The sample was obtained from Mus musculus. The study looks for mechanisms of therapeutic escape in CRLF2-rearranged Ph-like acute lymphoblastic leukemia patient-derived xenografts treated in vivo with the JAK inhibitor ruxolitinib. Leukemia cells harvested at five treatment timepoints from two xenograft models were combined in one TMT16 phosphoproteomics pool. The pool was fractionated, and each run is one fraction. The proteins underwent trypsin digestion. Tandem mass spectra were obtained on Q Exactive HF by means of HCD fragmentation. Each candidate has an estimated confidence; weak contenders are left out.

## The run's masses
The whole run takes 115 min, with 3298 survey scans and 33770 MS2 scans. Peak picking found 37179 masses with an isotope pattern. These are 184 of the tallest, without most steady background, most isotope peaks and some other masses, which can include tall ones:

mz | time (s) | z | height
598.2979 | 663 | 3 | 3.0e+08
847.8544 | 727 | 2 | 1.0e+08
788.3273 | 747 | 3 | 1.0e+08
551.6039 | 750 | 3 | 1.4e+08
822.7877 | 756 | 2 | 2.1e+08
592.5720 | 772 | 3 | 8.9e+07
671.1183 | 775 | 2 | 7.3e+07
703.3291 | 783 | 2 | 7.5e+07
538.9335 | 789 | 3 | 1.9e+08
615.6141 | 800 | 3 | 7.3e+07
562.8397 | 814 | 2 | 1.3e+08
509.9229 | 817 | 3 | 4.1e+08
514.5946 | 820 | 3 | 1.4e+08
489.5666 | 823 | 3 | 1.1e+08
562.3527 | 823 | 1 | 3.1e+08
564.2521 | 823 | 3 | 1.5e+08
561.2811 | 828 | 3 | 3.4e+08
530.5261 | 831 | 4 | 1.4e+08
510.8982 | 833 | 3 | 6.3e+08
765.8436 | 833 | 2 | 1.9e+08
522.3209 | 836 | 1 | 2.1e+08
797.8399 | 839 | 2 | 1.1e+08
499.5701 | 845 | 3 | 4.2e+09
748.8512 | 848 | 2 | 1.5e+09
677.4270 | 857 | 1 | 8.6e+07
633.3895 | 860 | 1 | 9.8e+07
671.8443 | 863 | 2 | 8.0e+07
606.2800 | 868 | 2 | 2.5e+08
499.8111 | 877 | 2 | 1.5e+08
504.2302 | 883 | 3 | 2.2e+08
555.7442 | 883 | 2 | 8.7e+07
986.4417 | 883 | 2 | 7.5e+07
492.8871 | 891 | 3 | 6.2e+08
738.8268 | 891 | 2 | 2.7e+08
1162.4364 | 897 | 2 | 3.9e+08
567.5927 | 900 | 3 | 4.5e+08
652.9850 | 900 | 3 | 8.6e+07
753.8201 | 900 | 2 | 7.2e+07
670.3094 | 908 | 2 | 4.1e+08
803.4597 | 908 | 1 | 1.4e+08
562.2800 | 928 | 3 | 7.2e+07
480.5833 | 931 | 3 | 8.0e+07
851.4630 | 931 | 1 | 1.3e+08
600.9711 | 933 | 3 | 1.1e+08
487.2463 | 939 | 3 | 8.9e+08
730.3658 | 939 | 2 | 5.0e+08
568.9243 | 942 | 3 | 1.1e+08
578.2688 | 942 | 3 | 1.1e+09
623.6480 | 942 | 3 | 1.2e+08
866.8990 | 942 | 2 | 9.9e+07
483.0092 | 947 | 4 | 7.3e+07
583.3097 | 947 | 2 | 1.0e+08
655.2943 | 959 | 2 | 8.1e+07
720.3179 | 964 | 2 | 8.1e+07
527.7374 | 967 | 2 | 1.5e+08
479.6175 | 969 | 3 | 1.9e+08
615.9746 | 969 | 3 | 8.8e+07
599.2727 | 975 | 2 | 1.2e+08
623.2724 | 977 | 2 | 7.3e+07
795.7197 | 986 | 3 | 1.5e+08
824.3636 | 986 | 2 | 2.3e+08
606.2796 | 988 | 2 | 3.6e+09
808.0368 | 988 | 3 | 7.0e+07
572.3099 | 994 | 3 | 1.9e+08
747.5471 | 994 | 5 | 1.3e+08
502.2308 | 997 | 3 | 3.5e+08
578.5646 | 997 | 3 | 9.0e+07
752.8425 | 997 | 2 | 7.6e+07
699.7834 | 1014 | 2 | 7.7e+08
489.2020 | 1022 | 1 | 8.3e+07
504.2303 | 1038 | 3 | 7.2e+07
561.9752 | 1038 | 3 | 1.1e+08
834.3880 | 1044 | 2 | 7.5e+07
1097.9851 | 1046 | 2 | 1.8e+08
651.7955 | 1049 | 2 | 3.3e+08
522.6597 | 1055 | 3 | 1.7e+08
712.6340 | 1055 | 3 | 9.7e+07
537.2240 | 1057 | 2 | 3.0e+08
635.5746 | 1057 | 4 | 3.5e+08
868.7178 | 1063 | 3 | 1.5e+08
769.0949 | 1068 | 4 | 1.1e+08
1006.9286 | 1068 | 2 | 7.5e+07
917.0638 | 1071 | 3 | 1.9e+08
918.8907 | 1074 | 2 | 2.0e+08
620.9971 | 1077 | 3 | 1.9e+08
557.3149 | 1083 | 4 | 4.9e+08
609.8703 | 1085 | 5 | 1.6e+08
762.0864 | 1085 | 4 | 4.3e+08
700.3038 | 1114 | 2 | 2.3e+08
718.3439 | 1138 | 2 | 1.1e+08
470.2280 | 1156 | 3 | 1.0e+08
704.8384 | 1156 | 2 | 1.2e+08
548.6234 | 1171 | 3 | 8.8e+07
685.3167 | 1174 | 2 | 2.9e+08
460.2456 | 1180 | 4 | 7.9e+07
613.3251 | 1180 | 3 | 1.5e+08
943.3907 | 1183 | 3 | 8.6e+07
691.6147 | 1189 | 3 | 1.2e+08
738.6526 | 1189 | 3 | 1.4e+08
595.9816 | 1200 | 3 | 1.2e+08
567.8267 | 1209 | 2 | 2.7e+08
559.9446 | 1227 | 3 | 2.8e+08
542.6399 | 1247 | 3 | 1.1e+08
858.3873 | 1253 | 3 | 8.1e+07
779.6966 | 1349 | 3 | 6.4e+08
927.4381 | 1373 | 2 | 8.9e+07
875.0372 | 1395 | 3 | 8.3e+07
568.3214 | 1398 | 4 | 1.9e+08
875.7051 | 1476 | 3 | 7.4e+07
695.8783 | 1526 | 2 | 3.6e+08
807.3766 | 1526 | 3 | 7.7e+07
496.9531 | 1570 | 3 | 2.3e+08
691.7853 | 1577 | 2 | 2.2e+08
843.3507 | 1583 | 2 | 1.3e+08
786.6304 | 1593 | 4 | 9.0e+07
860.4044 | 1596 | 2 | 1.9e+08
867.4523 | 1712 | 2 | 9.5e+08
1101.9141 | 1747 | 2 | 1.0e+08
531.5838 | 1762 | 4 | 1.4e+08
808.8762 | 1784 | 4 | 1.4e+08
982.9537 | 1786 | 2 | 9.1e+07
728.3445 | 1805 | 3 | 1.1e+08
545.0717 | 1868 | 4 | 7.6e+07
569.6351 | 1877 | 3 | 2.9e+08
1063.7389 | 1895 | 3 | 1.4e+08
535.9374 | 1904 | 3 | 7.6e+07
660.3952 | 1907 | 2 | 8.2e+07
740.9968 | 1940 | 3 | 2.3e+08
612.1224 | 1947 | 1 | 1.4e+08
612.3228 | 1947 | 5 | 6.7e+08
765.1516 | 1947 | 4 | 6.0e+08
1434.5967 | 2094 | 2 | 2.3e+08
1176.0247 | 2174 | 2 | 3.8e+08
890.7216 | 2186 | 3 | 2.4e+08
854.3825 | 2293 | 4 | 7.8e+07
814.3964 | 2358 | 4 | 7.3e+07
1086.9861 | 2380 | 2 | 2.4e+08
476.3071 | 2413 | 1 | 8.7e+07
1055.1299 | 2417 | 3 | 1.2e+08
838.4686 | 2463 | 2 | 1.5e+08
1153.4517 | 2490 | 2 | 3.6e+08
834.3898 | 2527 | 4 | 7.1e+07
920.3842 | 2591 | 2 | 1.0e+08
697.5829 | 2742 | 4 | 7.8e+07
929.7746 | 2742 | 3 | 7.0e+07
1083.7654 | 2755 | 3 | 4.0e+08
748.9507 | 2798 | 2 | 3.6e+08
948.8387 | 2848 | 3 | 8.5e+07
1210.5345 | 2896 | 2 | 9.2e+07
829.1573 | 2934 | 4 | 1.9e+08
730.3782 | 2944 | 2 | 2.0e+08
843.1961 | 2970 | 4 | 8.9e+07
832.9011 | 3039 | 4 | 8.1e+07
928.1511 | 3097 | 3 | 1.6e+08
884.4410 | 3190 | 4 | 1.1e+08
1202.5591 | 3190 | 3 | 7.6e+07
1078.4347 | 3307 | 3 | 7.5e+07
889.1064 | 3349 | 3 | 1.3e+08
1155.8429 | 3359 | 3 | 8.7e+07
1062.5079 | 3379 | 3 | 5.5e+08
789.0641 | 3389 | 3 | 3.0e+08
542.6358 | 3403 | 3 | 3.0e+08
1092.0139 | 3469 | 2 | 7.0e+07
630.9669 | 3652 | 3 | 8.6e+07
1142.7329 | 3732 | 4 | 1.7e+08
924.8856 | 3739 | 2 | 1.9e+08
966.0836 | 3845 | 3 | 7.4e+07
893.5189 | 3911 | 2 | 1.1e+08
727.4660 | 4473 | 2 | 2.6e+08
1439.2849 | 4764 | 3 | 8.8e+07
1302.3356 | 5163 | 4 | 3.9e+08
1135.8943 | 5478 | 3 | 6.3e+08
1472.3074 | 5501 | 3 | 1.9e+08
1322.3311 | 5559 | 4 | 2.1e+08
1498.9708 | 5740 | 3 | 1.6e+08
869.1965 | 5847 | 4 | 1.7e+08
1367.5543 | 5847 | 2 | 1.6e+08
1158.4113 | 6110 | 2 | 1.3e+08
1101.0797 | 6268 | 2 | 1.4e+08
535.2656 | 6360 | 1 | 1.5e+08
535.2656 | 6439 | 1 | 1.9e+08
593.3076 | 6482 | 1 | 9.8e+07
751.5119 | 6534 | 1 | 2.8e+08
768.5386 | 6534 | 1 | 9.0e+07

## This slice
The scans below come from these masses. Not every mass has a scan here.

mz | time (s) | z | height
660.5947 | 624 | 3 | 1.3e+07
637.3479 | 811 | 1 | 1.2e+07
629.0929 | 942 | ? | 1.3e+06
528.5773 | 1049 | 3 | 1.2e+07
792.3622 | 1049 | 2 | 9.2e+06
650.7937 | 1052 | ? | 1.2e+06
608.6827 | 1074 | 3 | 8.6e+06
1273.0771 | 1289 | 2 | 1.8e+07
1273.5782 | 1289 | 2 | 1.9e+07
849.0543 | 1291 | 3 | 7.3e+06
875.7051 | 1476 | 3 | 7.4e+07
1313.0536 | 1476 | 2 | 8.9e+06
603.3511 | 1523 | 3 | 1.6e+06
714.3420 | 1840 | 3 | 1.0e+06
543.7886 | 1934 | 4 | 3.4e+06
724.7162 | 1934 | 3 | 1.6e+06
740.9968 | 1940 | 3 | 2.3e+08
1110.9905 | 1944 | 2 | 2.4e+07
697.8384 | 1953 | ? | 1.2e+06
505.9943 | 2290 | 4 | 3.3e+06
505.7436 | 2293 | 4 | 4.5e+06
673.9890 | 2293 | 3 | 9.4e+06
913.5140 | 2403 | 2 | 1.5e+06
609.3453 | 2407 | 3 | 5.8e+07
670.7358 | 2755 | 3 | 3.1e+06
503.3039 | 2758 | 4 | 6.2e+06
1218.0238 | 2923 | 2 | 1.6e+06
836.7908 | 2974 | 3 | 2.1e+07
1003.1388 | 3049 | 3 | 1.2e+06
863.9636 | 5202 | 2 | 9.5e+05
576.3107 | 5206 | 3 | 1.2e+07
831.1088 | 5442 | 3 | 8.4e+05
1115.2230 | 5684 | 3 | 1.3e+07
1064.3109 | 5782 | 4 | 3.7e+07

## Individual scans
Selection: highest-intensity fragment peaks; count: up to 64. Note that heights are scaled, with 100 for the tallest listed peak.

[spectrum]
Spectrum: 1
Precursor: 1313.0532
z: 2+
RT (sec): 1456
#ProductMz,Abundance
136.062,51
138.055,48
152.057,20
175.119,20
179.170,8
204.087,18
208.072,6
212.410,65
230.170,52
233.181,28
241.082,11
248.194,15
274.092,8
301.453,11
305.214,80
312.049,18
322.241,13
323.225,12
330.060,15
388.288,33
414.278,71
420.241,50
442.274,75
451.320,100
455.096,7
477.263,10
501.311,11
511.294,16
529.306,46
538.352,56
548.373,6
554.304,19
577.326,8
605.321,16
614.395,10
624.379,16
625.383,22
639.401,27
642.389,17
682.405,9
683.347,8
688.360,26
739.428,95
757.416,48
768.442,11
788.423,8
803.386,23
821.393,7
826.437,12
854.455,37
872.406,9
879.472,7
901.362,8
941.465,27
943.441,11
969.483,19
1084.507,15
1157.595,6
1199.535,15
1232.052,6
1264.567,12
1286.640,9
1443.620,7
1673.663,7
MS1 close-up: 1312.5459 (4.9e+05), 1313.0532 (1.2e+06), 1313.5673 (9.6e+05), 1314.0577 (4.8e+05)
Explained peaks: 451.320: y1 +K[TMTpro] | 538.352: y2 +S | 639.401: y3 +T | 768.442: y4 +E | 1157.595: y8 | 1286.640: y9 +E | 420.241: b1 +[TMTpro]-D | 477.263: b2 +G | 605.321: b3 +Q | 901.362: b5 +T[Phospho]D | 879.472: y5-NH3 | 688.360: b4-H3PO4 | 803.386: b5-H3PO4 | 577.326: a3 | 305.214: intact tag
Potential peptides:
1. [TMTpro]-DGQT[Phospho]DS[Phospho]AAEESSSQETSK[TMTpro] | 90%

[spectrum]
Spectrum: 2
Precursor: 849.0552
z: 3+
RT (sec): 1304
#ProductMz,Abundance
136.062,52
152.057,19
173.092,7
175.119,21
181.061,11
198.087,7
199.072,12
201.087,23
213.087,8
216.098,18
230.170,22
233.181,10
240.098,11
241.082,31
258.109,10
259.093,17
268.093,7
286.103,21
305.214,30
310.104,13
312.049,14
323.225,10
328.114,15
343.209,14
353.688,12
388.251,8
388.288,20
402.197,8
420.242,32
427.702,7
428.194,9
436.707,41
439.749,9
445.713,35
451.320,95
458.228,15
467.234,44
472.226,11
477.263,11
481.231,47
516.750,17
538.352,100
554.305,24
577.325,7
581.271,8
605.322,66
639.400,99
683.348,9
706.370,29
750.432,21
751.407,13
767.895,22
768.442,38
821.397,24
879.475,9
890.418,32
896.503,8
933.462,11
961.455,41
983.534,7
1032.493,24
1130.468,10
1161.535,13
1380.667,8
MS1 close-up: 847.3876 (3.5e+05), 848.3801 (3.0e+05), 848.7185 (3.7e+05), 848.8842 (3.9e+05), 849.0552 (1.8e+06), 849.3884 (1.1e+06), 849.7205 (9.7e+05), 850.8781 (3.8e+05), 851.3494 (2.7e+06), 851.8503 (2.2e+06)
Compared with scan 1, the neutral mass is about 79.95 Da lighter. Shared peaks include scan 1's b1, b2, b3, y1, y2, y3 and y4. Moved by the same mass: scan 1's b5 to 821.397.
Explained peaks: 451.320: y1 +K[TMTpro] | 538.352: y2 +S | 639.400: y3 +T | 768.442: y4 +E | 896.503: y5 +Q | 983.534: y6 +S | 420.242: b1 +[TMTpro]-D | 477.263: b2 +G | 605.322: b3 +Q | 706.370: b4 +T | 821.397: b5 +D | 1130.468: b8 +S[Phospho]AA | 750.432: y4-H2O | 879.475: y5-NH3 | 439.749: y5-H2O^2+ | 890.418: b6-H3PO4 | 961.455: b7-H3PO4 | 1032.493: b8-H3PO4 | 1161.535: b9-H3PO4 | 577.325: a3 | 173.092: int AE-CO | 198.087: int SQ-H2O | 201.087: int AE | 216.098: int SQ | 240.098: int QE-H2O | 241.082: int EE-H2O | 258.109: int QE | 259.093: int EE | 305.214: intact tag
Potential peptides:
1. [TMTpro]-DGQTDS[Phospho]AAEESSSQETSK[TMTpro] | 99%

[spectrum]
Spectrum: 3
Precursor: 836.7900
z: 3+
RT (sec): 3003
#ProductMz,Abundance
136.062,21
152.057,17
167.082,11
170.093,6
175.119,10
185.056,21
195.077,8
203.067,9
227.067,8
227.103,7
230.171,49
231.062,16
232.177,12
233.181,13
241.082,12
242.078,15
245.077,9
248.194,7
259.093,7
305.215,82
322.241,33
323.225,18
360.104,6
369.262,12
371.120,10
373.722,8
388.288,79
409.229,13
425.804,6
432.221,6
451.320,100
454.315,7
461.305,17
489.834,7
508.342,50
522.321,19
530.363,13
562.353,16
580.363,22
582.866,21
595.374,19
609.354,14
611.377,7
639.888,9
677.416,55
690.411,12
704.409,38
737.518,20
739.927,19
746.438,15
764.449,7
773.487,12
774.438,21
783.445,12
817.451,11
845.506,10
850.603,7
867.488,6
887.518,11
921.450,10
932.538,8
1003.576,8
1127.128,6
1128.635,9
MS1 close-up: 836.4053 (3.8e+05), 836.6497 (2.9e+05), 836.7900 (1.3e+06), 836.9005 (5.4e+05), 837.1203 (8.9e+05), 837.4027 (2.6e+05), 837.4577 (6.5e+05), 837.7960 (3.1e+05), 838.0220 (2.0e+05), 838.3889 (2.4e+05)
Explained peaks: none
Potential peptides: none found

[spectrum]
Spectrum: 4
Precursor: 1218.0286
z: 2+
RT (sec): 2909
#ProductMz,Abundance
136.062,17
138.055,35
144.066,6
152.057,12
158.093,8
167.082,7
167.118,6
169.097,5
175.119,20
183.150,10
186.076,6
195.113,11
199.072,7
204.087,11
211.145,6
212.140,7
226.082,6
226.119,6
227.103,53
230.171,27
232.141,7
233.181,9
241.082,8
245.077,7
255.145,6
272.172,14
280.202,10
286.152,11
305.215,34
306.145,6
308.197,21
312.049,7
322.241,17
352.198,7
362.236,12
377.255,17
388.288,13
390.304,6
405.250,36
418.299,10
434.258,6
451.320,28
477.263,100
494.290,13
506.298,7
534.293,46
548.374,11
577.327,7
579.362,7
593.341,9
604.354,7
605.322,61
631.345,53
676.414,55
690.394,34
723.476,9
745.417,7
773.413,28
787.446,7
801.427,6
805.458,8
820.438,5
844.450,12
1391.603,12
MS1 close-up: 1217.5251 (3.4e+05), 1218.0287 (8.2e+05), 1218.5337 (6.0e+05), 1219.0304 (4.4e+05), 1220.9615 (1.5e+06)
Explained peaks: 175.119: y1 +R | 272.172: y2 +P | 579.362: y5 +PPL | 676.414: y6 +P | 805.458: y7 +E | 362.236: b1 +[TMTpro]-G | 477.263: b2 +D | 605.322: b3 +Q | 158.093: y1-NH3 | 255.145: y2-NH3 | 787.446: y7-H2O | 577.327: a3 | 226.119: int PGA | 308.197: int PPL | 405.250: int PPPL | 305.215: intact tag
Potential peptides:
1. [TMTpro]-GDQPGAS[Phospho]GDN[Deamidated]DDDEPPPLPR picked at isotope +1 | 55%
2. [TMTpro]-GDQPGAS[Phospho]GDNDDDEPPPLPR picked at isotope +2 | 30%
Deamidation and a 13C precursor both add about 1 Da.

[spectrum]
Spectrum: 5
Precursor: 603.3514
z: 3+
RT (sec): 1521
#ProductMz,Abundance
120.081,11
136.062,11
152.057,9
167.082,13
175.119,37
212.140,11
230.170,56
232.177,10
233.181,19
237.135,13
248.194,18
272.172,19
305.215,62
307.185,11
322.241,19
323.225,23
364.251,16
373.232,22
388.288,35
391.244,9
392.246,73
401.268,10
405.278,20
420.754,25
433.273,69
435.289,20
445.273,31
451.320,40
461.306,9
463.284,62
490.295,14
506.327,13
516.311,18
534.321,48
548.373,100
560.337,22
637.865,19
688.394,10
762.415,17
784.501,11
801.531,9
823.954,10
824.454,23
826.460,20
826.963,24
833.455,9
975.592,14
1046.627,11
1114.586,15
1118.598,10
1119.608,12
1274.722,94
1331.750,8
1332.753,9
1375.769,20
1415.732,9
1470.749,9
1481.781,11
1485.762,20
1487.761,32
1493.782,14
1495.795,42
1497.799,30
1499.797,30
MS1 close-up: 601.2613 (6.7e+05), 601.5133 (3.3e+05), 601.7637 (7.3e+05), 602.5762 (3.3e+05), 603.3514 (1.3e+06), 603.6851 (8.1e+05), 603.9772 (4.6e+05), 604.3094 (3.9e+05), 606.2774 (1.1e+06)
Explained peaks: 451.320: y1 +K[TMTpro] | 548.373: y2 +P | 801.531: y4 +PR | 401.268: y4^2+ | 975.592: y6 +SS | 1046.627: y7 +A | 1274.722: y9 +PM | 637.865: y9^2+ | 1375.769: y10 +T | 688.394: y10^2+ | 433.273: b1 +[TMTpro]-Q | 534.321: b2 +T | 762.415: b4 +PM | 833.455: b5 +A | 784.501: y4-NH3 | 516.311: b2-H2O | 405.278: a1 | 506.327: a2 | 305.215: intact tag
Potential peptides:
1. [TMTpro]-QTPMASSPRPK[TMTpro] | 99%

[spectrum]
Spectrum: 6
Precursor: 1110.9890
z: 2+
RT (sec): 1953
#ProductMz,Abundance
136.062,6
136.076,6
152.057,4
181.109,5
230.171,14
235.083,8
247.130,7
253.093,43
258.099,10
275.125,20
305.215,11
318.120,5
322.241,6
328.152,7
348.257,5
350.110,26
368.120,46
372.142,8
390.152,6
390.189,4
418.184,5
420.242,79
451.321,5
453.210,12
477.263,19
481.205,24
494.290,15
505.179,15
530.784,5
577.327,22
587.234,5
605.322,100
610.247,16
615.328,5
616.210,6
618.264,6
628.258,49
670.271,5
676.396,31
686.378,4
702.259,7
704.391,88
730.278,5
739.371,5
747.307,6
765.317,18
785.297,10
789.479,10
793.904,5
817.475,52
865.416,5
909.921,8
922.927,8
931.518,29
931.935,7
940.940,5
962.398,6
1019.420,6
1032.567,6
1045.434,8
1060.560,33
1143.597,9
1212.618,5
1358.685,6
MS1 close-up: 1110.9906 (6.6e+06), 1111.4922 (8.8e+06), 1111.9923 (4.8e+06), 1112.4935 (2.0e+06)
Explained peaks: 628.258: y5 | 765.317: y6 +H | 420.242: b1 +[TMTpro]-D | 477.263: b2 +G | 605.322: b3 +Q | 704.391: b4 +V | 817.475: b5 +I | 931.518: b6 +N | 1060.560: b7 +E | 610.247: y5-H2O | 747.307: y6-H2O | 962.398: y8-H3PO4 | 686.378: b4-H2O | 1143.597: b8-H2O | 1358.685: b10-H3PO4 | 931.935: b14-H3PO4^2+ | 577.327: a3 | 676.396: a4 | 789.479: a5 | 1032.567: a7 | 247.130: int HH-CO | 253.093: int HD | 275.125: int HH | 368.120: int HDD | 390.152: int HHD | 481.205: int HDDL | 505.179: int HHDD | 305.215: intact tag
Potential peptides:
1. [TMTpro]-DGQVINETS[Phospho]QHHDDLE | 80%
2. [TMTpro]-DGQVINET[Phospho]SQHHDDLE | 20%
The peaks do not settle the modification site.

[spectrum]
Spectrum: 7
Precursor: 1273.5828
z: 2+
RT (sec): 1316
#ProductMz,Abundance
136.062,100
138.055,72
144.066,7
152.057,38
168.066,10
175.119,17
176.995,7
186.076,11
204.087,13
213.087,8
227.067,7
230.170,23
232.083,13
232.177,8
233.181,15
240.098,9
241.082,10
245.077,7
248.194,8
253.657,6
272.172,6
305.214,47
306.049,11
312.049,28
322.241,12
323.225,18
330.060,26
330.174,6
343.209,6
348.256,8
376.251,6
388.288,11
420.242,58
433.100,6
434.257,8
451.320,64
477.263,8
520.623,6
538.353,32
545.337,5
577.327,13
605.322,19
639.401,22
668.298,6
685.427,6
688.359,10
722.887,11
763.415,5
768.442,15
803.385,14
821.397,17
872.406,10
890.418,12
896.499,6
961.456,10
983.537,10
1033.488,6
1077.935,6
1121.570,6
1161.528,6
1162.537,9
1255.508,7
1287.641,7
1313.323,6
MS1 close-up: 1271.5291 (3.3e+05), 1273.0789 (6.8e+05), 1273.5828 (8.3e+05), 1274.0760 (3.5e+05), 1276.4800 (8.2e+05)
Explained peaks: 451.320: y1 +K[TMTpro] | 538.353: y2 +S | 639.401: y3 +T | 768.442: y4 +E | 896.499: y5 +Q | 983.537: y6 +S | 420.242: b1 +[TMTpro]-D | 477.263: b2 +G | 605.322: b3 +Q | 821.397: b5 +TD | 688.359: b4-H2O | 803.385: b5-H2O | 890.418: b6-H3PO4 | 961.456: b7-H3PO4 | 1161.528: b9-H3PO4 | 577.327: a3 | 305.214: intact tag | 1162.537: b9-H3PO4 isotope
Potential peptides:
1. [TMTpro]-DGQTDS[Phospho]AAEESSSQETSK[TMTpro] picked at isotope +1 | 90%

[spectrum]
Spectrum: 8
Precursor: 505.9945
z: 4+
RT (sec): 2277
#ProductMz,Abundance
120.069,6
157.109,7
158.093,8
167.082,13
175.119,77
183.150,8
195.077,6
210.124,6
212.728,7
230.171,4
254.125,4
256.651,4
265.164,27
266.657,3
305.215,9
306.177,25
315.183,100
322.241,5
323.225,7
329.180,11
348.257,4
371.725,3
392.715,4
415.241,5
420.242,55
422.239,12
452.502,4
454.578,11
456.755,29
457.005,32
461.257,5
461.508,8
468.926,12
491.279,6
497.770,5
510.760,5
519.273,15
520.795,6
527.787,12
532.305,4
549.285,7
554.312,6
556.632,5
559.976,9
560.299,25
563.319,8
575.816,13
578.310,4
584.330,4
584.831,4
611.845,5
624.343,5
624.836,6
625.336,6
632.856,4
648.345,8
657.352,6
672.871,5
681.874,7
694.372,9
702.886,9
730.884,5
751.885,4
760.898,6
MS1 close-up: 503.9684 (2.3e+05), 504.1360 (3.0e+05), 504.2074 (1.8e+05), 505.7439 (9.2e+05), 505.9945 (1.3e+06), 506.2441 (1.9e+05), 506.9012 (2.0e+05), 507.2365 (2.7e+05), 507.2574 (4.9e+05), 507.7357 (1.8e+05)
Explained peaks: 175.119: y1 +R | 265.164: y4^2+ +PTR | 420.242: b1 +[TMTpro]-D | 491.279: b2 +A | 157.109: y1-H2O | 158.093: y1-NH3 | 415.241: y3-NH3 | 256.651: y4-NH3^2+ | 392.715: y6-H3PO4^2+ | 527.787: y8-H3PO4^2+ | 584.330: y9-H3PO4^2+ | 632.856: y10-H3PO4^2+ | 751.885: y12-H3PO4^2+ | 560.299: b3-H3PO4 | 657.352: b4-H3PO4 | 520.795: b7-H3PO4^2+ | 305.215: intact tag | 584.831: y9-H3PO4^2+ isotope
Potential peptides:
1. [TMTpro]-DAS[Phospho]PINRWS[Phospho]PTRR picked at isotope +1 | 98%

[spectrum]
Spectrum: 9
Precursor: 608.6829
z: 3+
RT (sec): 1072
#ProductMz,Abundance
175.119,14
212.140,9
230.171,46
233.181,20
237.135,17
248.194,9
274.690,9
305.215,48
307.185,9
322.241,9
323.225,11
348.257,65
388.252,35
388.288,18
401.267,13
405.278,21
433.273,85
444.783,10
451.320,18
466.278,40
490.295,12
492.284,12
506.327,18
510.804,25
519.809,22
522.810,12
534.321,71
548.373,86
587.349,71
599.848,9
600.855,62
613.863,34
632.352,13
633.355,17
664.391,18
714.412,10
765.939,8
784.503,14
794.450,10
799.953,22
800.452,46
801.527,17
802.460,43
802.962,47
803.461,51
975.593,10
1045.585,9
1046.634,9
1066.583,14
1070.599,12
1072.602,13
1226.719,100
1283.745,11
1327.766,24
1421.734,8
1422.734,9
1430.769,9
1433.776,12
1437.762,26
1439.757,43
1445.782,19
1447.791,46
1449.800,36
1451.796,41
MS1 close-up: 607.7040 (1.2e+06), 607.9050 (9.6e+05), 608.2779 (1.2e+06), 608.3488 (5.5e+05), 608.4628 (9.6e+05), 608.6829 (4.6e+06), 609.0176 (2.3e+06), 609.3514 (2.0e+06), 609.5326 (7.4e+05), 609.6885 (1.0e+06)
Relative to scan 5, this peptide measures about 15.99 Da heavier. Recurring here: that scan's b1, b2, y1, y2, y4, y4^2+, y6 and y7.
Explained peaks: 451.320: y1 +K[TMTpro] | 548.373: y2 +P | 274.690: y2^2+ | 801.527: y4 +PR | 401.267: y4^2+ | 444.783: y5^2+ +S | 975.593: y6 +S | 1046.634: y7 +A | 433.273: b1 +[TMTpro]-Q | 534.321: b2 +T | 784.503: y4-NH3 | 1226.719: y9-CH4SO | 1327.766: y10-CH4SO | 714.412: b4-CH4SO | 405.278: a1 | 506.327: a2 | 587.349: precursor-CH4SO^3+ | 305.215: intact tag
Potential peptides:
1. [TMTpro]-QTPM[Oxidation]ASSPRPK[TMTpro] | 99%

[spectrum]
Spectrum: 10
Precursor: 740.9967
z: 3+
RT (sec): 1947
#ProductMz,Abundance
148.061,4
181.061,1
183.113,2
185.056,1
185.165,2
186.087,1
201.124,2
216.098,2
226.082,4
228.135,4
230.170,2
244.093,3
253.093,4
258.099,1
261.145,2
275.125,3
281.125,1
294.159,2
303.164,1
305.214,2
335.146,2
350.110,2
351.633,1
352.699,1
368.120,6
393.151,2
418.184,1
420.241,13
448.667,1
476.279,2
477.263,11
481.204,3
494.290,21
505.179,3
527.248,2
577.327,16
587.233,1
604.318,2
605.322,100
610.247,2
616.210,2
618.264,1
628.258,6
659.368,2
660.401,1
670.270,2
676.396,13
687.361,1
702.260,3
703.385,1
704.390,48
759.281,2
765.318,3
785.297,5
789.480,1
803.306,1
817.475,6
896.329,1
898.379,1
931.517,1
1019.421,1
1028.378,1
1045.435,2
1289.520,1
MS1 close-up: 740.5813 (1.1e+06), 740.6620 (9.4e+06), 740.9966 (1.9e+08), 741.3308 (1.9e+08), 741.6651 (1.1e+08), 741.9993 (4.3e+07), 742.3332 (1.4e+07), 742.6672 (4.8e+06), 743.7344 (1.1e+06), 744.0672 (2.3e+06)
Explained peaks: 148.061: y1 +E | 261.145: y2 +L | 628.258: y5 +HDD | 765.318: y6 +H | 420.241: b1 +[TMTpro]-D | 477.263: b2 +G | 605.322: b3 +Q | 704.390: b4 +V | 817.475: b5 +I | 931.517: b6 +N | 610.247: y5-H2O | 687.361: b4-NH3 | 577.327: a3 | 676.396: a4 | 789.480: a5 | 186.087: int GQ | 216.098: int SQ | 226.082: int NE-H2O | 228.135: int QV | 244.093: int NE | 253.093: int HD | 275.125: int HH | 368.120: int HDD | 481.204: int HDDL | 505.179: int HHDD | 305.214: intact tag
Potential peptides:
1. [TMTpro]-DGQVINET[Phospho]SQHHDDLE | 50%
2. [TMTpro]-DGQVINETS[Phospho]QHHDDLE | 50%
The peaks do not settle the modification site.

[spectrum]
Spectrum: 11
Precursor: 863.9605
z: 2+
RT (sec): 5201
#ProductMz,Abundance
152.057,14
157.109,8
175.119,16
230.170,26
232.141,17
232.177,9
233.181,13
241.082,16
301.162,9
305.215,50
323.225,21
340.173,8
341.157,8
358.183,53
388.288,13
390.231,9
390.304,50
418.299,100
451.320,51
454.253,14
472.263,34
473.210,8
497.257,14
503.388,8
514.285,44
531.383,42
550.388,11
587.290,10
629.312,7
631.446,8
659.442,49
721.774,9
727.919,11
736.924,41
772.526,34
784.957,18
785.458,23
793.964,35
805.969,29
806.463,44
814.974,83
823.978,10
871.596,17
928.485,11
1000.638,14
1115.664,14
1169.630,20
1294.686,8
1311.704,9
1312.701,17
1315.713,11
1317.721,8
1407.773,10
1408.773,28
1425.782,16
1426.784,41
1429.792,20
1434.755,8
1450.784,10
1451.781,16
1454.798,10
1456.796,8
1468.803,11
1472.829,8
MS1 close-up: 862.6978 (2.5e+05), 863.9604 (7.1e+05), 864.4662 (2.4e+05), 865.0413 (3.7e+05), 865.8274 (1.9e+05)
Explained peaks: 175.119: y1 +R | 232.141: y2 +G | 418.299: b1 +[TMTpro]-L | 531.383: b2 +L | 659.442: b3 +Q | 772.526: b4 +L | 871.596: b5 +V | 1000.638: b6 +E | 1115.664: b7 +D | 157.109: y1-H2O | 301.162: y3-H3PO4 | 358.183: y4-H3PO4 | 514.285: y5-H3PO4 | 629.312: y6-H3PO4 | 727.919: b11-H3PO4^2+ | 390.304: a1 | 503.388: a2 | 631.446: a3 | 814.974: precursor-H3PO4^2+ | 305.215: intact tag
Potential peptides:
1. [TMTpro]-LLQLVEDRGS[Phospho]GR | 99%

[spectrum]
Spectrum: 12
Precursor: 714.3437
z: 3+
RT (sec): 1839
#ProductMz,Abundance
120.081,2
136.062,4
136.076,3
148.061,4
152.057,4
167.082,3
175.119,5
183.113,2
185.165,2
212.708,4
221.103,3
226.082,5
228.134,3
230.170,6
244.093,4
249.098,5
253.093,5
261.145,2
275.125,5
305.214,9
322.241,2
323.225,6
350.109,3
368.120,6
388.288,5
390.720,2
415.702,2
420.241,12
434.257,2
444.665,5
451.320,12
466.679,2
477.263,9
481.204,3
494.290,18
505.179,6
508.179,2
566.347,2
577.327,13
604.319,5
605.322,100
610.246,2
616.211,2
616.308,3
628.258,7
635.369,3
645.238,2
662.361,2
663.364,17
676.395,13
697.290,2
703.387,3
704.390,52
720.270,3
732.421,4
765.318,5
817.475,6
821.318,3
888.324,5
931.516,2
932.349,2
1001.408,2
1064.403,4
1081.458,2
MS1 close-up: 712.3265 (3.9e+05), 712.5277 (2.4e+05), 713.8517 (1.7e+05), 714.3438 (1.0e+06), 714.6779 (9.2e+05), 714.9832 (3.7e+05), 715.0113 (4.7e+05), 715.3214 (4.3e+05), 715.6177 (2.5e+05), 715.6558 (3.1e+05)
Explained peaks: 148.061: y1 +E | 261.145: y2 +L | 628.258: y5 +HDD | 765.318: y6 +H | 1081.458: y9 +TSQ | 420.241: b1 +[TMTpro]-D | 477.263: b2 +G | 605.322: b3 +Q | 704.390: b4 +V | 817.475: b5 +I | 931.516: b6 +N | 610.246: y5-H2O | 577.327: a3 | 676.395: a4 | 226.082: int NE-H2O | 228.134: int QV | 244.093: int NE | 253.093: int HD | 275.125: int HH | 368.120: int HDD | 481.204: int HDDL | 505.179: int HHDD | 305.214: intact tag
Potential peptides:
1. [TMTpro]-DGQVINETSQHHDDLE | 99%

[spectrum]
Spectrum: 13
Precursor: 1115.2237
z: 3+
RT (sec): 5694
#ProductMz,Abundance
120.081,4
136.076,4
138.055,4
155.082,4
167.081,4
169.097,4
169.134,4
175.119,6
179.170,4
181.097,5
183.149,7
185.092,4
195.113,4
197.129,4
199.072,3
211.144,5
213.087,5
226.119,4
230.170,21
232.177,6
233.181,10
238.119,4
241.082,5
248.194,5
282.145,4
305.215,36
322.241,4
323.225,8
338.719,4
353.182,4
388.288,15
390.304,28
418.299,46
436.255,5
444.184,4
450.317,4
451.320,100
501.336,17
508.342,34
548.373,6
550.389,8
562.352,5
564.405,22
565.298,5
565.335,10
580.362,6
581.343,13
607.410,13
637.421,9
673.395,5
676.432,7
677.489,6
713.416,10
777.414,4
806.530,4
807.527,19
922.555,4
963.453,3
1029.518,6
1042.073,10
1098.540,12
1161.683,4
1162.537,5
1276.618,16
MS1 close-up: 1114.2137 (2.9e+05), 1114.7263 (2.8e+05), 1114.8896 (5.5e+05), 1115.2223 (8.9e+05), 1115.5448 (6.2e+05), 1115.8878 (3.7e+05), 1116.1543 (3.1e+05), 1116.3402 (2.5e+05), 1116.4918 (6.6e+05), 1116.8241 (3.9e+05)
Explained peaks: 451.320: y1 +K[TMTpro] | 508.342: y2 +G | 607.410: y3 +V | 807.527: y5 +SL | 922.555: y6 +D | 1042.073: y17^2+ | 418.299: b1 +[TMTpro]-I | 565.335: b2 +M[Oxidation] | 777.414: b4 +PD | 501.336: b2-CH4SO | 713.416: b4-CH4SO | 1029.518: b7-CH4SO | 1162.537: b8-H3PO4 | 390.304: a1 | 155.082: int PG | 169.097: int PA | 185.092: int PD-CO | 195.113: int PP | 213.087: int PD | 305.215: intact tag
Potential peptides:
1. [TMTpro]-IM[Oxidation]PDSNDS[Phospho]PPAEREPGEVVDSLVGK[TMTpro] picked at isotope +1 | 65%
2. [TMTpro]-IM[Oxidation]PDS[Phospho]NDSPPAEREPGEVVDSLVGK[TMTpro] picked at isotope +1 | 20%
The peaks do not settle the modification site.

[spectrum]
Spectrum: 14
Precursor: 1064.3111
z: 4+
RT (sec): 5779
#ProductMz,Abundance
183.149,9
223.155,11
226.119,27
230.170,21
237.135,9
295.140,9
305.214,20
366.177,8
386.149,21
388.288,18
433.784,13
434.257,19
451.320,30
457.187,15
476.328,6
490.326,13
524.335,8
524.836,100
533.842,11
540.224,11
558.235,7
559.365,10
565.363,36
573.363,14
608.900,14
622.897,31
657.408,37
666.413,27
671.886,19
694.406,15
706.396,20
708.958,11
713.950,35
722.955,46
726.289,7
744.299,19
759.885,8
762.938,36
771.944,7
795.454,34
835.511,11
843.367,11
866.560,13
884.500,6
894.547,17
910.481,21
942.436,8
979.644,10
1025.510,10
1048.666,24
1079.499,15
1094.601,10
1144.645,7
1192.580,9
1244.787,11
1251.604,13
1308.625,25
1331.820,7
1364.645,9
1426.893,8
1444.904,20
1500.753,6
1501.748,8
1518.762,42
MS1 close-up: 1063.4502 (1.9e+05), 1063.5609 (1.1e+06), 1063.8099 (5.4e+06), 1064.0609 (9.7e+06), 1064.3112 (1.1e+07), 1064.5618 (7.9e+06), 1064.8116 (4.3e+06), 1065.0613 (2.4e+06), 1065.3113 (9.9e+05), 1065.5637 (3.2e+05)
Explained peaks: 451.320: y1 +K[TMTpro] | 565.363: y2 +N | 694.406: y3 +E | 795.454: y4 +T | 910.481: y5 +D | 1025.510: y6 +D | 1251.604: y8 +PE | 1308.625: y9 +G | 1518.762: y11 +PI | 759.885: y11^2+ | 434.257: b1 +[TMTpro]-E | 866.560: b2 +K[TMTpro] | 433.784: b2^2+ | 979.644: b3 +I | 490.326: b3^2+ | 671.886: b6^2+ +S[Phospho]PV | 771.944: b8^2+ +SL | 884.500: b10^2+ +PQ | 1500.753: y11-H2O | 1501.748: y11-NH3 | 1048.666: b4-H3PO4 | 524.836: b4-H3PO4^2+ | 573.363: b5-H3PO4^2+ | 1244.787: b6-H3PO4 | 622.897: b6-H3PO4^2+ | 1331.820: b7-H3PO4 | 666.413: b7-H3PO4^2+ | 706.396: b7-H2O^2+ | 1444.904: b8-H3PO4 | 722.955: b8-H3PO4^2+ | 762.938: b8-H2O^2+ | 835.511: b10-H3PO4^2+ | 1094.601: b15-H3PO4^2+ | 226.119: int PQ | 237.135: int VH | 386.149: int PQC[Carbamidomethyl] | 457.187: int PQC[Carbamidomethyl]A | 558.235: int PQC[Carbamidomethyl]AT | 305.214: intact tag
Potential peptides:
1. [TMTpro]-EK[TMTpro]IS[Phospho]PVSLPQC[Carbamidomethyl]ATGEVVHIPIGPEDDTENK[TMTpro] picked at isotope +2 | 99%

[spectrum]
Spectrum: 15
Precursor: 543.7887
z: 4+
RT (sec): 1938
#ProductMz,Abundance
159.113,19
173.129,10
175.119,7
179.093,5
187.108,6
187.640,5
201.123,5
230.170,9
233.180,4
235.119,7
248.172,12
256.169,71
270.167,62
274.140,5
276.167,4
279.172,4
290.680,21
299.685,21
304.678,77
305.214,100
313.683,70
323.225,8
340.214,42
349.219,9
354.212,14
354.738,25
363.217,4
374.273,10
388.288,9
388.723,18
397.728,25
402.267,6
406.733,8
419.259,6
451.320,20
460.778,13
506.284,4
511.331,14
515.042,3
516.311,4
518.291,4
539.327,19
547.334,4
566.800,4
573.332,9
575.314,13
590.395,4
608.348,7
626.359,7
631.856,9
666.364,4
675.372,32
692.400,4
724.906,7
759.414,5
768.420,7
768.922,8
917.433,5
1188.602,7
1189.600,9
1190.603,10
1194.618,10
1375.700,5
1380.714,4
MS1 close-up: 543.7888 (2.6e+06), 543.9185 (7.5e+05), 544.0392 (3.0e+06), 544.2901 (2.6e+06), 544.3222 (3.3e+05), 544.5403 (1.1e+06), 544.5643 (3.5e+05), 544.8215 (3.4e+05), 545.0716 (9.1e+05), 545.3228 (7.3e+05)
Explained peaks: 451.320: y1 +K[TMTpro] | 354.738: y3^2+ +TR | 419.259: y4^2+ +E | 402.267: b1 +[TMTpro]-P | 539.327: b2 +H | 270.167: b2^2+ | 626.359: b3 +S | 313.683: b3^2+ | 363.217: b4^2+ +V | 406.733: b5^2+ +S | 590.395: y2-NH3 | 460.778: y5-H3PO4^2+ | 518.291: y6-H3PO4^2+ | 575.314: y7-H3PO4^2+ | 631.856: y8-H3PO4^2+ | 675.372: y9-H3PO4^2+ | 724.906: y10-H3PO4^2+ | 768.420: y11-H3PO4^2+ | 608.348: b3-H2O | 304.678: b3-H2O^2+ | 354.212: b4-H2O^2+ | 397.728: b5-H2O^2+ | 374.273: a1 | 511.331: a2 | 159.113: int SV-CO | 173.129: int SL-CO | 187.108: int SV | 201.123: int SL | 274.140: int SVS | 305.214: intact tag | 768.922: y11-H3PO4^2+ isotope
Potential peptides:
1. [TMTpro]-PHSVSLNDT[Phospho]ETRK[TMTpro] | 95%

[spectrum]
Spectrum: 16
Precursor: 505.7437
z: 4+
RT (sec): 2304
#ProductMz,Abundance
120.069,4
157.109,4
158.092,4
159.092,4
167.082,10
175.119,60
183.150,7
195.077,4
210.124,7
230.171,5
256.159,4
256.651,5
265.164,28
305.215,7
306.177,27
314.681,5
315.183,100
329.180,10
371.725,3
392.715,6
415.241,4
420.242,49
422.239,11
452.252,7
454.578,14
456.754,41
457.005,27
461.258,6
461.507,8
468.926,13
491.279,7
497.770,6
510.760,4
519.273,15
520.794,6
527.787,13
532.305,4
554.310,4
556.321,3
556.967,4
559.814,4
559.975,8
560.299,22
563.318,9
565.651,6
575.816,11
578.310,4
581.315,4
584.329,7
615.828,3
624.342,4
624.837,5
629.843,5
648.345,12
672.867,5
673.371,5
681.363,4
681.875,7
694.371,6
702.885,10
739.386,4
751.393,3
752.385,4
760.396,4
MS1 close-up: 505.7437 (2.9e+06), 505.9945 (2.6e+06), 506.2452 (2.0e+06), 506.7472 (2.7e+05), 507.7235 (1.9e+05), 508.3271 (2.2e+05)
Explained peaks: 175.119: y1 +R | 265.164: y4^2+ +PTR | 420.242: b1 +[TMTpro]-D | 491.279: b2 +A | 157.109: y1-H2O | 158.092: y1-NH3 | 415.241: y3-NH3 | 256.159: y4-H2O^2+ | 256.651: y4-NH3^2+ | 392.715: y6-H3PO4^2+ | 527.787: y8-H3PO4^2+ | 584.329: y9-H3PO4^2+ | 560.299: b3-H3PO4 | 520.794: b7-H3PO4^2+ | 159.092: immonium W | 305.215: intact tag
Potential peptides:
1. [TMTpro]-DAS[Phospho]PINRWS[Phospho]PTRR | 95%

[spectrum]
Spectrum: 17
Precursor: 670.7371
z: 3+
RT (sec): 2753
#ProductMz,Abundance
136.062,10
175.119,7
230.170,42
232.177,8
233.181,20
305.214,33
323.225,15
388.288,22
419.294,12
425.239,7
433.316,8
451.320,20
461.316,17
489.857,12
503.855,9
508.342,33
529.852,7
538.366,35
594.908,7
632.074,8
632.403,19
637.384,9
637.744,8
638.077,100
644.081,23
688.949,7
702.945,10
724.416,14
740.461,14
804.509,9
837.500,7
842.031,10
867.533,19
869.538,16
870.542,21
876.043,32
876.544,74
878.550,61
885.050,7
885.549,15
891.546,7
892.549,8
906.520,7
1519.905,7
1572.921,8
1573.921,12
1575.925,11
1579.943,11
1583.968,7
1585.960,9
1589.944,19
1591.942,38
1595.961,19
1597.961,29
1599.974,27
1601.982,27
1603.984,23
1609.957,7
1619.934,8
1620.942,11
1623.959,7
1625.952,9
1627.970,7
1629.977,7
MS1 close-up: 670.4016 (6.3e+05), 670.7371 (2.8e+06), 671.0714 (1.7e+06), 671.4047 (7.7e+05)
Explained peaks: 451.320: y1 +K[TMTpro] | 508.342: y2 +G | 637.384: y3 +E | 724.416: y4 +S | 837.500: y5 +L | 461.316: b1 +[TMTpro]-R | 503.855: b3^2+ +K[TMTpro]L | 906.520: y6-H3PO4 | 538.366: b4-H3PO4^2+ | 594.908: b5-H3PO4^2+ | 702.945: b7-H3PO4^2+ | 638.077: precursor-H3PO4^3+ | 305.214: intact tag
Potential peptides:
1. [TMTpro]-RK[TMTpro]LS[Phospho]LSEGK[TMTpro] | 99%

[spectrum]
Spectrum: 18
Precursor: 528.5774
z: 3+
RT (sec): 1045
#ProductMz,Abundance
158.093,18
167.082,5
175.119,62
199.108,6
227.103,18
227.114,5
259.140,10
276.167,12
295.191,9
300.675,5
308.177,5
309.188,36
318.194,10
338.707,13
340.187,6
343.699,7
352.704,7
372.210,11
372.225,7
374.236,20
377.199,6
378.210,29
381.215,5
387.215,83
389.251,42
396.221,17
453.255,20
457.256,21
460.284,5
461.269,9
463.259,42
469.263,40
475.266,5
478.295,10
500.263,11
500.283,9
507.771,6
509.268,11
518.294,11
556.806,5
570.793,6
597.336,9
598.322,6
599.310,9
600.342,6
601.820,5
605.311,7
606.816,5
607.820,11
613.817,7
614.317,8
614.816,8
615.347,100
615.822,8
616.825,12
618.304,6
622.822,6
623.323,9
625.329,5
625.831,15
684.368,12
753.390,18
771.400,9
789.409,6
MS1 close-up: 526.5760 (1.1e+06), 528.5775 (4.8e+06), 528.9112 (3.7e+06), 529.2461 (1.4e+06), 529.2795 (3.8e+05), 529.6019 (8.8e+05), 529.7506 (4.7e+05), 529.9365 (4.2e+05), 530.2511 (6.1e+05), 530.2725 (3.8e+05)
Explained peaks: 175.119: y1 +R | 276.167: y2 +T | 389.251: y3 +L | 518.294: y4 +E | 615.347: y5 +P | 308.177: y5^2+ | 158.093: y1-NH3 | 259.140: y2-NH3 | 372.225: y3-NH3 | 500.283: y4-H2O | 597.336: y5-H2O | 598.322: y5-NH3 | 684.368: y6-H3PO4 | 771.400: y7-H3PO4 | 507.771: y9-H3PO4^2+ | 461.269: b2-H3PO4 | 309.188: b3-H3PO4^2+ | 352.704: b4-H3PO4^2+ | 340.187: int PEL
Potential peptides:
1. [TMTpro]-S[Phospho]SRSS[Phospho]PELTR | 85%
2. [TMTpro]-SS[Phospho]RSS[Phospho]PELTR | 10%
The peaks do not settle the modification site.

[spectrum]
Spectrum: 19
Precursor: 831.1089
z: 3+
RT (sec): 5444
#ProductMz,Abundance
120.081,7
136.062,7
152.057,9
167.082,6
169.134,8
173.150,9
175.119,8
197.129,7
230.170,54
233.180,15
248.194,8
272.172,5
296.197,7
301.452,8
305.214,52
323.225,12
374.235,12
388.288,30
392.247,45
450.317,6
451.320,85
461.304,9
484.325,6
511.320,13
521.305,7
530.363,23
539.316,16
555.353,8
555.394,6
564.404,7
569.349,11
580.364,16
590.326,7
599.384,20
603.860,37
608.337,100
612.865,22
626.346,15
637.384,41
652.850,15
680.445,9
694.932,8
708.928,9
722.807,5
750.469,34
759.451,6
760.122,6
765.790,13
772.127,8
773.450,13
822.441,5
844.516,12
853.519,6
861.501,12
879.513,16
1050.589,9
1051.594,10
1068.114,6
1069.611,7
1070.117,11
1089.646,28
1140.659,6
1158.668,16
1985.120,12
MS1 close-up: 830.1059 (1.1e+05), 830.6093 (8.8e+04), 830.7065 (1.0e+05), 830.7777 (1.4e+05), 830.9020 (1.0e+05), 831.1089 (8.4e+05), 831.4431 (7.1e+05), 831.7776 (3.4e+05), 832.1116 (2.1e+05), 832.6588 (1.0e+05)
Explained peaks: 451.320: y1 +K[TMTpro] | 580.364: y2 +E | 637.384: y3 +G | 750.469: y4 +L | 879.513: y5 +E | 1089.646: y7 +PL | 392.247: b1 +[TMTpro]-S | 539.316: b2 +F | 861.501: y5-H2O | 1158.668: y8-H3PO4 | 844.516: y10-H3PO4^2+ | 521.305: b2-H2O | 608.337: b3-H3PO4 | 569.349: b5-H3PO4^2+ | 652.850: b6-H3PO4^2+ | 822.441: b9-H3PO4^2+ | 511.320: a2 | 530.363: int PK[TMTpro] | 120.081: immonium F | 305.214: intact tag
Potential peptides:
1. [TMTpro]-SFS[Phospho]PK[TMTpro]S[Phospho]PLELGEK[TMTpro] | 99%

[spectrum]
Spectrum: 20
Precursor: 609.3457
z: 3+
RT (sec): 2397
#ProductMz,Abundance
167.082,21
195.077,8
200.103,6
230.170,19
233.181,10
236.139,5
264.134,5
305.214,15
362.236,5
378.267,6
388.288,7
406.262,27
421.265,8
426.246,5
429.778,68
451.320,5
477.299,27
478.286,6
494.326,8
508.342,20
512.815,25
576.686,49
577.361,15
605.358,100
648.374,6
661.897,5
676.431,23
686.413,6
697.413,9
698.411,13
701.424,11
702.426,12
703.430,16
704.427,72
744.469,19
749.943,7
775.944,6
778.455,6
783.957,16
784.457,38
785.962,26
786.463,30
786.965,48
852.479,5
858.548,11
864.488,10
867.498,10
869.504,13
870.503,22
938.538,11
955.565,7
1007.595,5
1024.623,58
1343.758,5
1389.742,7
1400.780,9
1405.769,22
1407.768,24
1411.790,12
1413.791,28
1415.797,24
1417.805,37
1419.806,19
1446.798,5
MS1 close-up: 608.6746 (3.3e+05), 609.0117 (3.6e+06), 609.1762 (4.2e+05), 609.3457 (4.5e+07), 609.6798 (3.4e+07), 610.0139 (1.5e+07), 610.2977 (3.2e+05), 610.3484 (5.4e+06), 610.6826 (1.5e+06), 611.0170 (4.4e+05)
Explained peaks: 451.320: y1 +K[TMTpro] | 508.342: y2 +G | 858.548: y5 +PPR | 429.778: y5^2+ | 406.262: b1 +[TMTpro]-T | 477.299: b2 +A | 605.358: b3 +Q | 704.427: b4 +V | 744.469: y4-NH3 | 421.265: y5-NH3^2+ | 1024.623: y7-H3PO4 | 512.815: y7-H3PO4^2+ | 661.897: y10-H3PO4^2+ | 686.413: b4-H2O | 784.457: b5-NH3 | 870.503: b6-H3PO4 | 378.267: a1 | 577.361: a3 | 676.431: a4 | 576.686: precursor-H3PO4^3+ | 200.103: int AQ | 305.214: intact tag
Potential peptides:
1. [TMTpro]-TAQVPS[Phospho]PPRGK[TMTpro] | 99%

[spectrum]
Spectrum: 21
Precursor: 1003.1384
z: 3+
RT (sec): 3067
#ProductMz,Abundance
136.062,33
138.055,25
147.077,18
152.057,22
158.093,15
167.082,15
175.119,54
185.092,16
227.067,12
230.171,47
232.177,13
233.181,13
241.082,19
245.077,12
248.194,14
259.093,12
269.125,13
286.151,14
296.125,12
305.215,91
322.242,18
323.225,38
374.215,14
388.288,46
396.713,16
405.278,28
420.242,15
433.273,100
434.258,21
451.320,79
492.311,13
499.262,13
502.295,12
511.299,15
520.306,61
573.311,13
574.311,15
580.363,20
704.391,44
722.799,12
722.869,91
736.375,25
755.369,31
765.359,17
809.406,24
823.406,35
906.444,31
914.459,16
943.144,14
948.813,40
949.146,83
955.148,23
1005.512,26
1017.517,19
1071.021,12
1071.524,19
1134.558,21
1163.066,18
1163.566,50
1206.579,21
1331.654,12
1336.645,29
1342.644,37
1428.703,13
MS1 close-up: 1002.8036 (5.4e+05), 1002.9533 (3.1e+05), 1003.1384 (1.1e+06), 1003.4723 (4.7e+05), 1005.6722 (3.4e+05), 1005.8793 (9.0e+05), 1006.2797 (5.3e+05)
Explained peaks: 175.119: y1 +R | 374.215: y3 +AQ | 573.311: y5 +AQ | 736.375: y6 +Y | 823.406: y7 +S | 433.273: b1 +[TMTpro]-Q | 520.306: b2 +S | 704.391: b4 +PS | 1017.517: b7 +PSE | 158.093: y1-NH3 | 286.151: y2-NH3 | 906.444: y8-CH4SO | 1005.512: y9-CH4SO | 1134.558: y10-CH4SO | 1336.645: y11-H2O | 502.295: b2-H2O | 405.278: a1 | 492.311: a2 | 305.215: intact tag | 574.311: y5 isotope
Potential peptides:
1. [TMTpro]-QSPSPSEVSQS[Phospho]PGREVM[Oxidation]SYAQAQR picked at isotope +1 | 40%
2. [TMTpro]-QSPSPSEVS[Phospho]QSPGREVM[Oxidation]SYAQAQR picked at isotope +1 | 25%
3. [TMTpro]-QSPSPSEVSQS[Phospho]P[Oxidation]GREVMSYAQAQR picked at isotope +1 | 10%
4. [TMTpro]-QSPSPS[Phospho]EVSQSPGREVM[Oxidation]SYAQAQR picked at isotope +1 | 10%
5. anything else | 15%
The peaks do not settle the modification site.

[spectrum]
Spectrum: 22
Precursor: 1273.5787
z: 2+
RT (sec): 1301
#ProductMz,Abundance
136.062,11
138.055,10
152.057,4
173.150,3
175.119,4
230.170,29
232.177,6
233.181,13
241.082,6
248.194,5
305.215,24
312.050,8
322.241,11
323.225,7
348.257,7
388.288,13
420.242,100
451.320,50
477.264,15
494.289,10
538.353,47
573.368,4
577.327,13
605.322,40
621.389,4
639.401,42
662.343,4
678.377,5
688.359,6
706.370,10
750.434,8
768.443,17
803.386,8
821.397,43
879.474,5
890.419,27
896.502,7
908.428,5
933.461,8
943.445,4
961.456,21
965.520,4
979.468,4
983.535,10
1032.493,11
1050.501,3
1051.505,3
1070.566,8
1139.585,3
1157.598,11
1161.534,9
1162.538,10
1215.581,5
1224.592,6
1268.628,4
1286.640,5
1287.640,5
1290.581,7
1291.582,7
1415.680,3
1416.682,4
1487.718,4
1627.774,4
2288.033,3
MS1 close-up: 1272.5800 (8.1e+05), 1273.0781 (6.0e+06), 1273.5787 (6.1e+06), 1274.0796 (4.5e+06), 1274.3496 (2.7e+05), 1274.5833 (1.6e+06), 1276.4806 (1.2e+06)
Explained peaks: 451.320: y1 +K[TMTpro] | 538.353: y2 +S | 639.401: y3 +T | 768.443: y4 +E | 896.502: y5 +Q | 983.535: y6 +S | 1070.566: y7 +S | 1157.598: y8 +S | 1286.640: y9 +E | 1415.680: y10 +E | 420.242: b1 +[TMTpro]-D | 477.264: b2 +G | 605.322: b3 +Q | 706.370: b4 +T | 821.397: b5 +D | 621.389: y3-H2O | 750.434: y4-H2O | 879.474: y5-NH3 | 965.520: y6-H2O | 1139.585: y8-H2O | 1268.628: y9-H2O | 688.359: b4-H2O | 803.386: b5-H2O | 890.419: b6-H3PO4 | 961.456: b7-H3PO4 | 1032.493: b8-H3PO4 | 1161.534: b9-H3PO4 | 1290.581: b10-H3PO4 | 577.327: a3 | 678.377: a4 | 305.215: intact tag | 1162.538: b9-H3PO4 isotope | 1287.640: y9 isotope | 1291.582: b10-H3PO4 isotope | 1416.682: y10 isotope
Potential peptides:
1. [TMTpro]-DGQTDS[Phospho]AAEESSSQETSK[TMTpro] picked at isotope +1 | 99%

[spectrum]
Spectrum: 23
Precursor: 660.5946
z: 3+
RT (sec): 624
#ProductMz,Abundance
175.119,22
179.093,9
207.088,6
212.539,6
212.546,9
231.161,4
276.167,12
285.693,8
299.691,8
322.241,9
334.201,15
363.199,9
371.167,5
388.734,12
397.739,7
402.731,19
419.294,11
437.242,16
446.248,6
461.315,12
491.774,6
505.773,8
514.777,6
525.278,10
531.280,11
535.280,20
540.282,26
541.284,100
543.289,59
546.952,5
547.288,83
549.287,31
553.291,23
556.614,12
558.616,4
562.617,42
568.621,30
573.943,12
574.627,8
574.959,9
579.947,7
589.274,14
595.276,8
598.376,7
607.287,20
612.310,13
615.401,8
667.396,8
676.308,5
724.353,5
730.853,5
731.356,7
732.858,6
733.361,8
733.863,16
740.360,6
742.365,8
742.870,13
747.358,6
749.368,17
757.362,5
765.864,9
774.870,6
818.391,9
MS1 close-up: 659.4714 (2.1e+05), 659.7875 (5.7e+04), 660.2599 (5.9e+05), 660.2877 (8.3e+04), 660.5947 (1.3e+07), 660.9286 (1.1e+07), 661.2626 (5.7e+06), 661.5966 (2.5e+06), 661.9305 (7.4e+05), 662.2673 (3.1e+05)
Explained peaks: 175.119: y1 +R | 276.167: y2 +T | 363.199: y3 +S | 607.287: y5 +PM[Oxidation] | 461.315: b1 +[TMTpro]-R | 231.161: b1^2+ | 598.376: b2 +H | 299.691: b2^2+ | 543.289: y5-CH4SO | 589.274: y5-H2O | 676.308: y6-H3PO4 | 667.396: b3-H3PO4 | 747.358: b3-H2O | 334.201: b3-H3PO4^2+ | 402.731: b4-H3PO4^2+
Potential peptides:
1. [TMTpro]-RHS[Phospho]HS[Phospho]HS[Phospho]PM[Oxidation]STR | 40%
2. anything else | 60%

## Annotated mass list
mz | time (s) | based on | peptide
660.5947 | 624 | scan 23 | [TMTpro]-RHS[Phospho]HS[Phospho]HS[Phospho]PM[Oxidation]STR (only a guess)
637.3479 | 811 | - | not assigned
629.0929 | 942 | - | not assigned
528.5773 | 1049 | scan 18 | [TMTpro]-S[Phospho]SRSS[Phospho]PELTR (site uncertain)
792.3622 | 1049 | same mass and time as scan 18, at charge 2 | [TMTpro]-S[Phospho]SRSS[Phospho]PELTR (site uncertain)
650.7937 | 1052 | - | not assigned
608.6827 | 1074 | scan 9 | [TMTpro]-QTPM[Oxidation]ASSPRPK[TMTpro]
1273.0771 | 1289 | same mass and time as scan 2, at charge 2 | [TMTpro]-DGQTDS[Phospho]AAEESSSQETSK[TMTpro]
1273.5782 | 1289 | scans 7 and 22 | [TMTpro]-DGQTDS[Phospho]AAEESSSQETSK[TMTpro] picked at isotope +1
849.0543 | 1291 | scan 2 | [TMTpro]-DGQTDS[Phospho]AAEESSSQETSK[TMTpro]
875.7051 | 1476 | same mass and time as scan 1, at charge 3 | [TMTpro]-DGQT[Phospho]DS[Phospho]AAEESSSQETSK[TMTpro]
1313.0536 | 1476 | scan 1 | [TMTpro]-DGQT[Phospho]DS[Phospho]AAEESSSQETSK[TMTpro]
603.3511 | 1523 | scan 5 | [TMTpro]-QTPMASSPRPK[TMTpro]
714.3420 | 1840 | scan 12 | [TMTpro]-DGQVINETSQHHDDLE
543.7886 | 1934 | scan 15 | [TMTpro]-PHSVSLNDT[Phospho]ETRK[TMTpro]
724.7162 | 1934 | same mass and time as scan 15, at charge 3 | [TMTpro]-PHSVSLNDT[Phospho]ETRK[TMTpro]
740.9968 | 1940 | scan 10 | [TMTpro]-DGQVINET[Phospho]SQHHDDLE (site uncertain)
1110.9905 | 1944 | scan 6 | [TMTpro]-DGQVINETS[Phospho]QHHDDLE (site uncertain)
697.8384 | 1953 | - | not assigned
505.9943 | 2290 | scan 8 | [TMTpro]-DAS[Phospho]PINRWS[Phospho]PTRR picked at isotope +1
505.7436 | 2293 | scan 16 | [TMTpro]-DAS[Phospho]PINRWS[Phospho]PTRR
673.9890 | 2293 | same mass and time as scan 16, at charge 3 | [TMTpro]-DAS[Phospho]PINRWS[Phospho]PTRR
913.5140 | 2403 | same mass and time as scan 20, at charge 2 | [TMTpro]-TAQVPS[Phospho]PPRGK[TMTpro]
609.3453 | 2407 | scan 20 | [TMTpro]-TAQVPS[Phospho]PPRGK[TMTpro]
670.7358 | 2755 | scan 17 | [TMTpro]-RK[TMTpro]LS[Phospho]LSEGK[TMTpro]
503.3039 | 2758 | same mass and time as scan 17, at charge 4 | [TMTpro]-RK[TMTpro]LS[Phospho]LSEGK[TMTpro]
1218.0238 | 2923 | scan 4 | [TMTpro]-GDQPGAS[Phospho]GDN[Deamidated]DDDEPPPLPR picked at isotope +1 (uncertain)
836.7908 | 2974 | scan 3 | not assigned
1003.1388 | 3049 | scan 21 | [TMTpro]-QSPSPSEVSQS[Phospho]PGREVM[Oxidation]SYAQAQR picked at isotope +1 (site uncertain)
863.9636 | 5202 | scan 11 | [TMTpro]-LLQLVEDRGS[Phospho]GR
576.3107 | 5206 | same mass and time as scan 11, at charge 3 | [TMTpro]-LLQLVEDRGS[Phospho]GR
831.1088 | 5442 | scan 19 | [TMTpro]-SFS[Phospho]PK[TMTpro]S[Phospho]PLELGEK[TMTpro]
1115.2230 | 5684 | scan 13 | [TMTpro]-IM[Oxidation]PDSNDS[Phospho]PPAEREPGEVVDSLVGK[TMTpro] picked at isotope +1 (site uncertain)
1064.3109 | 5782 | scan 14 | [TMTpro]-EK[TMTpro]IS[Phospho]PVSLPQC[Carbamidomethyl]ATGEVVHIPIGPEDDTENK[TMTpro] picked at isotope +2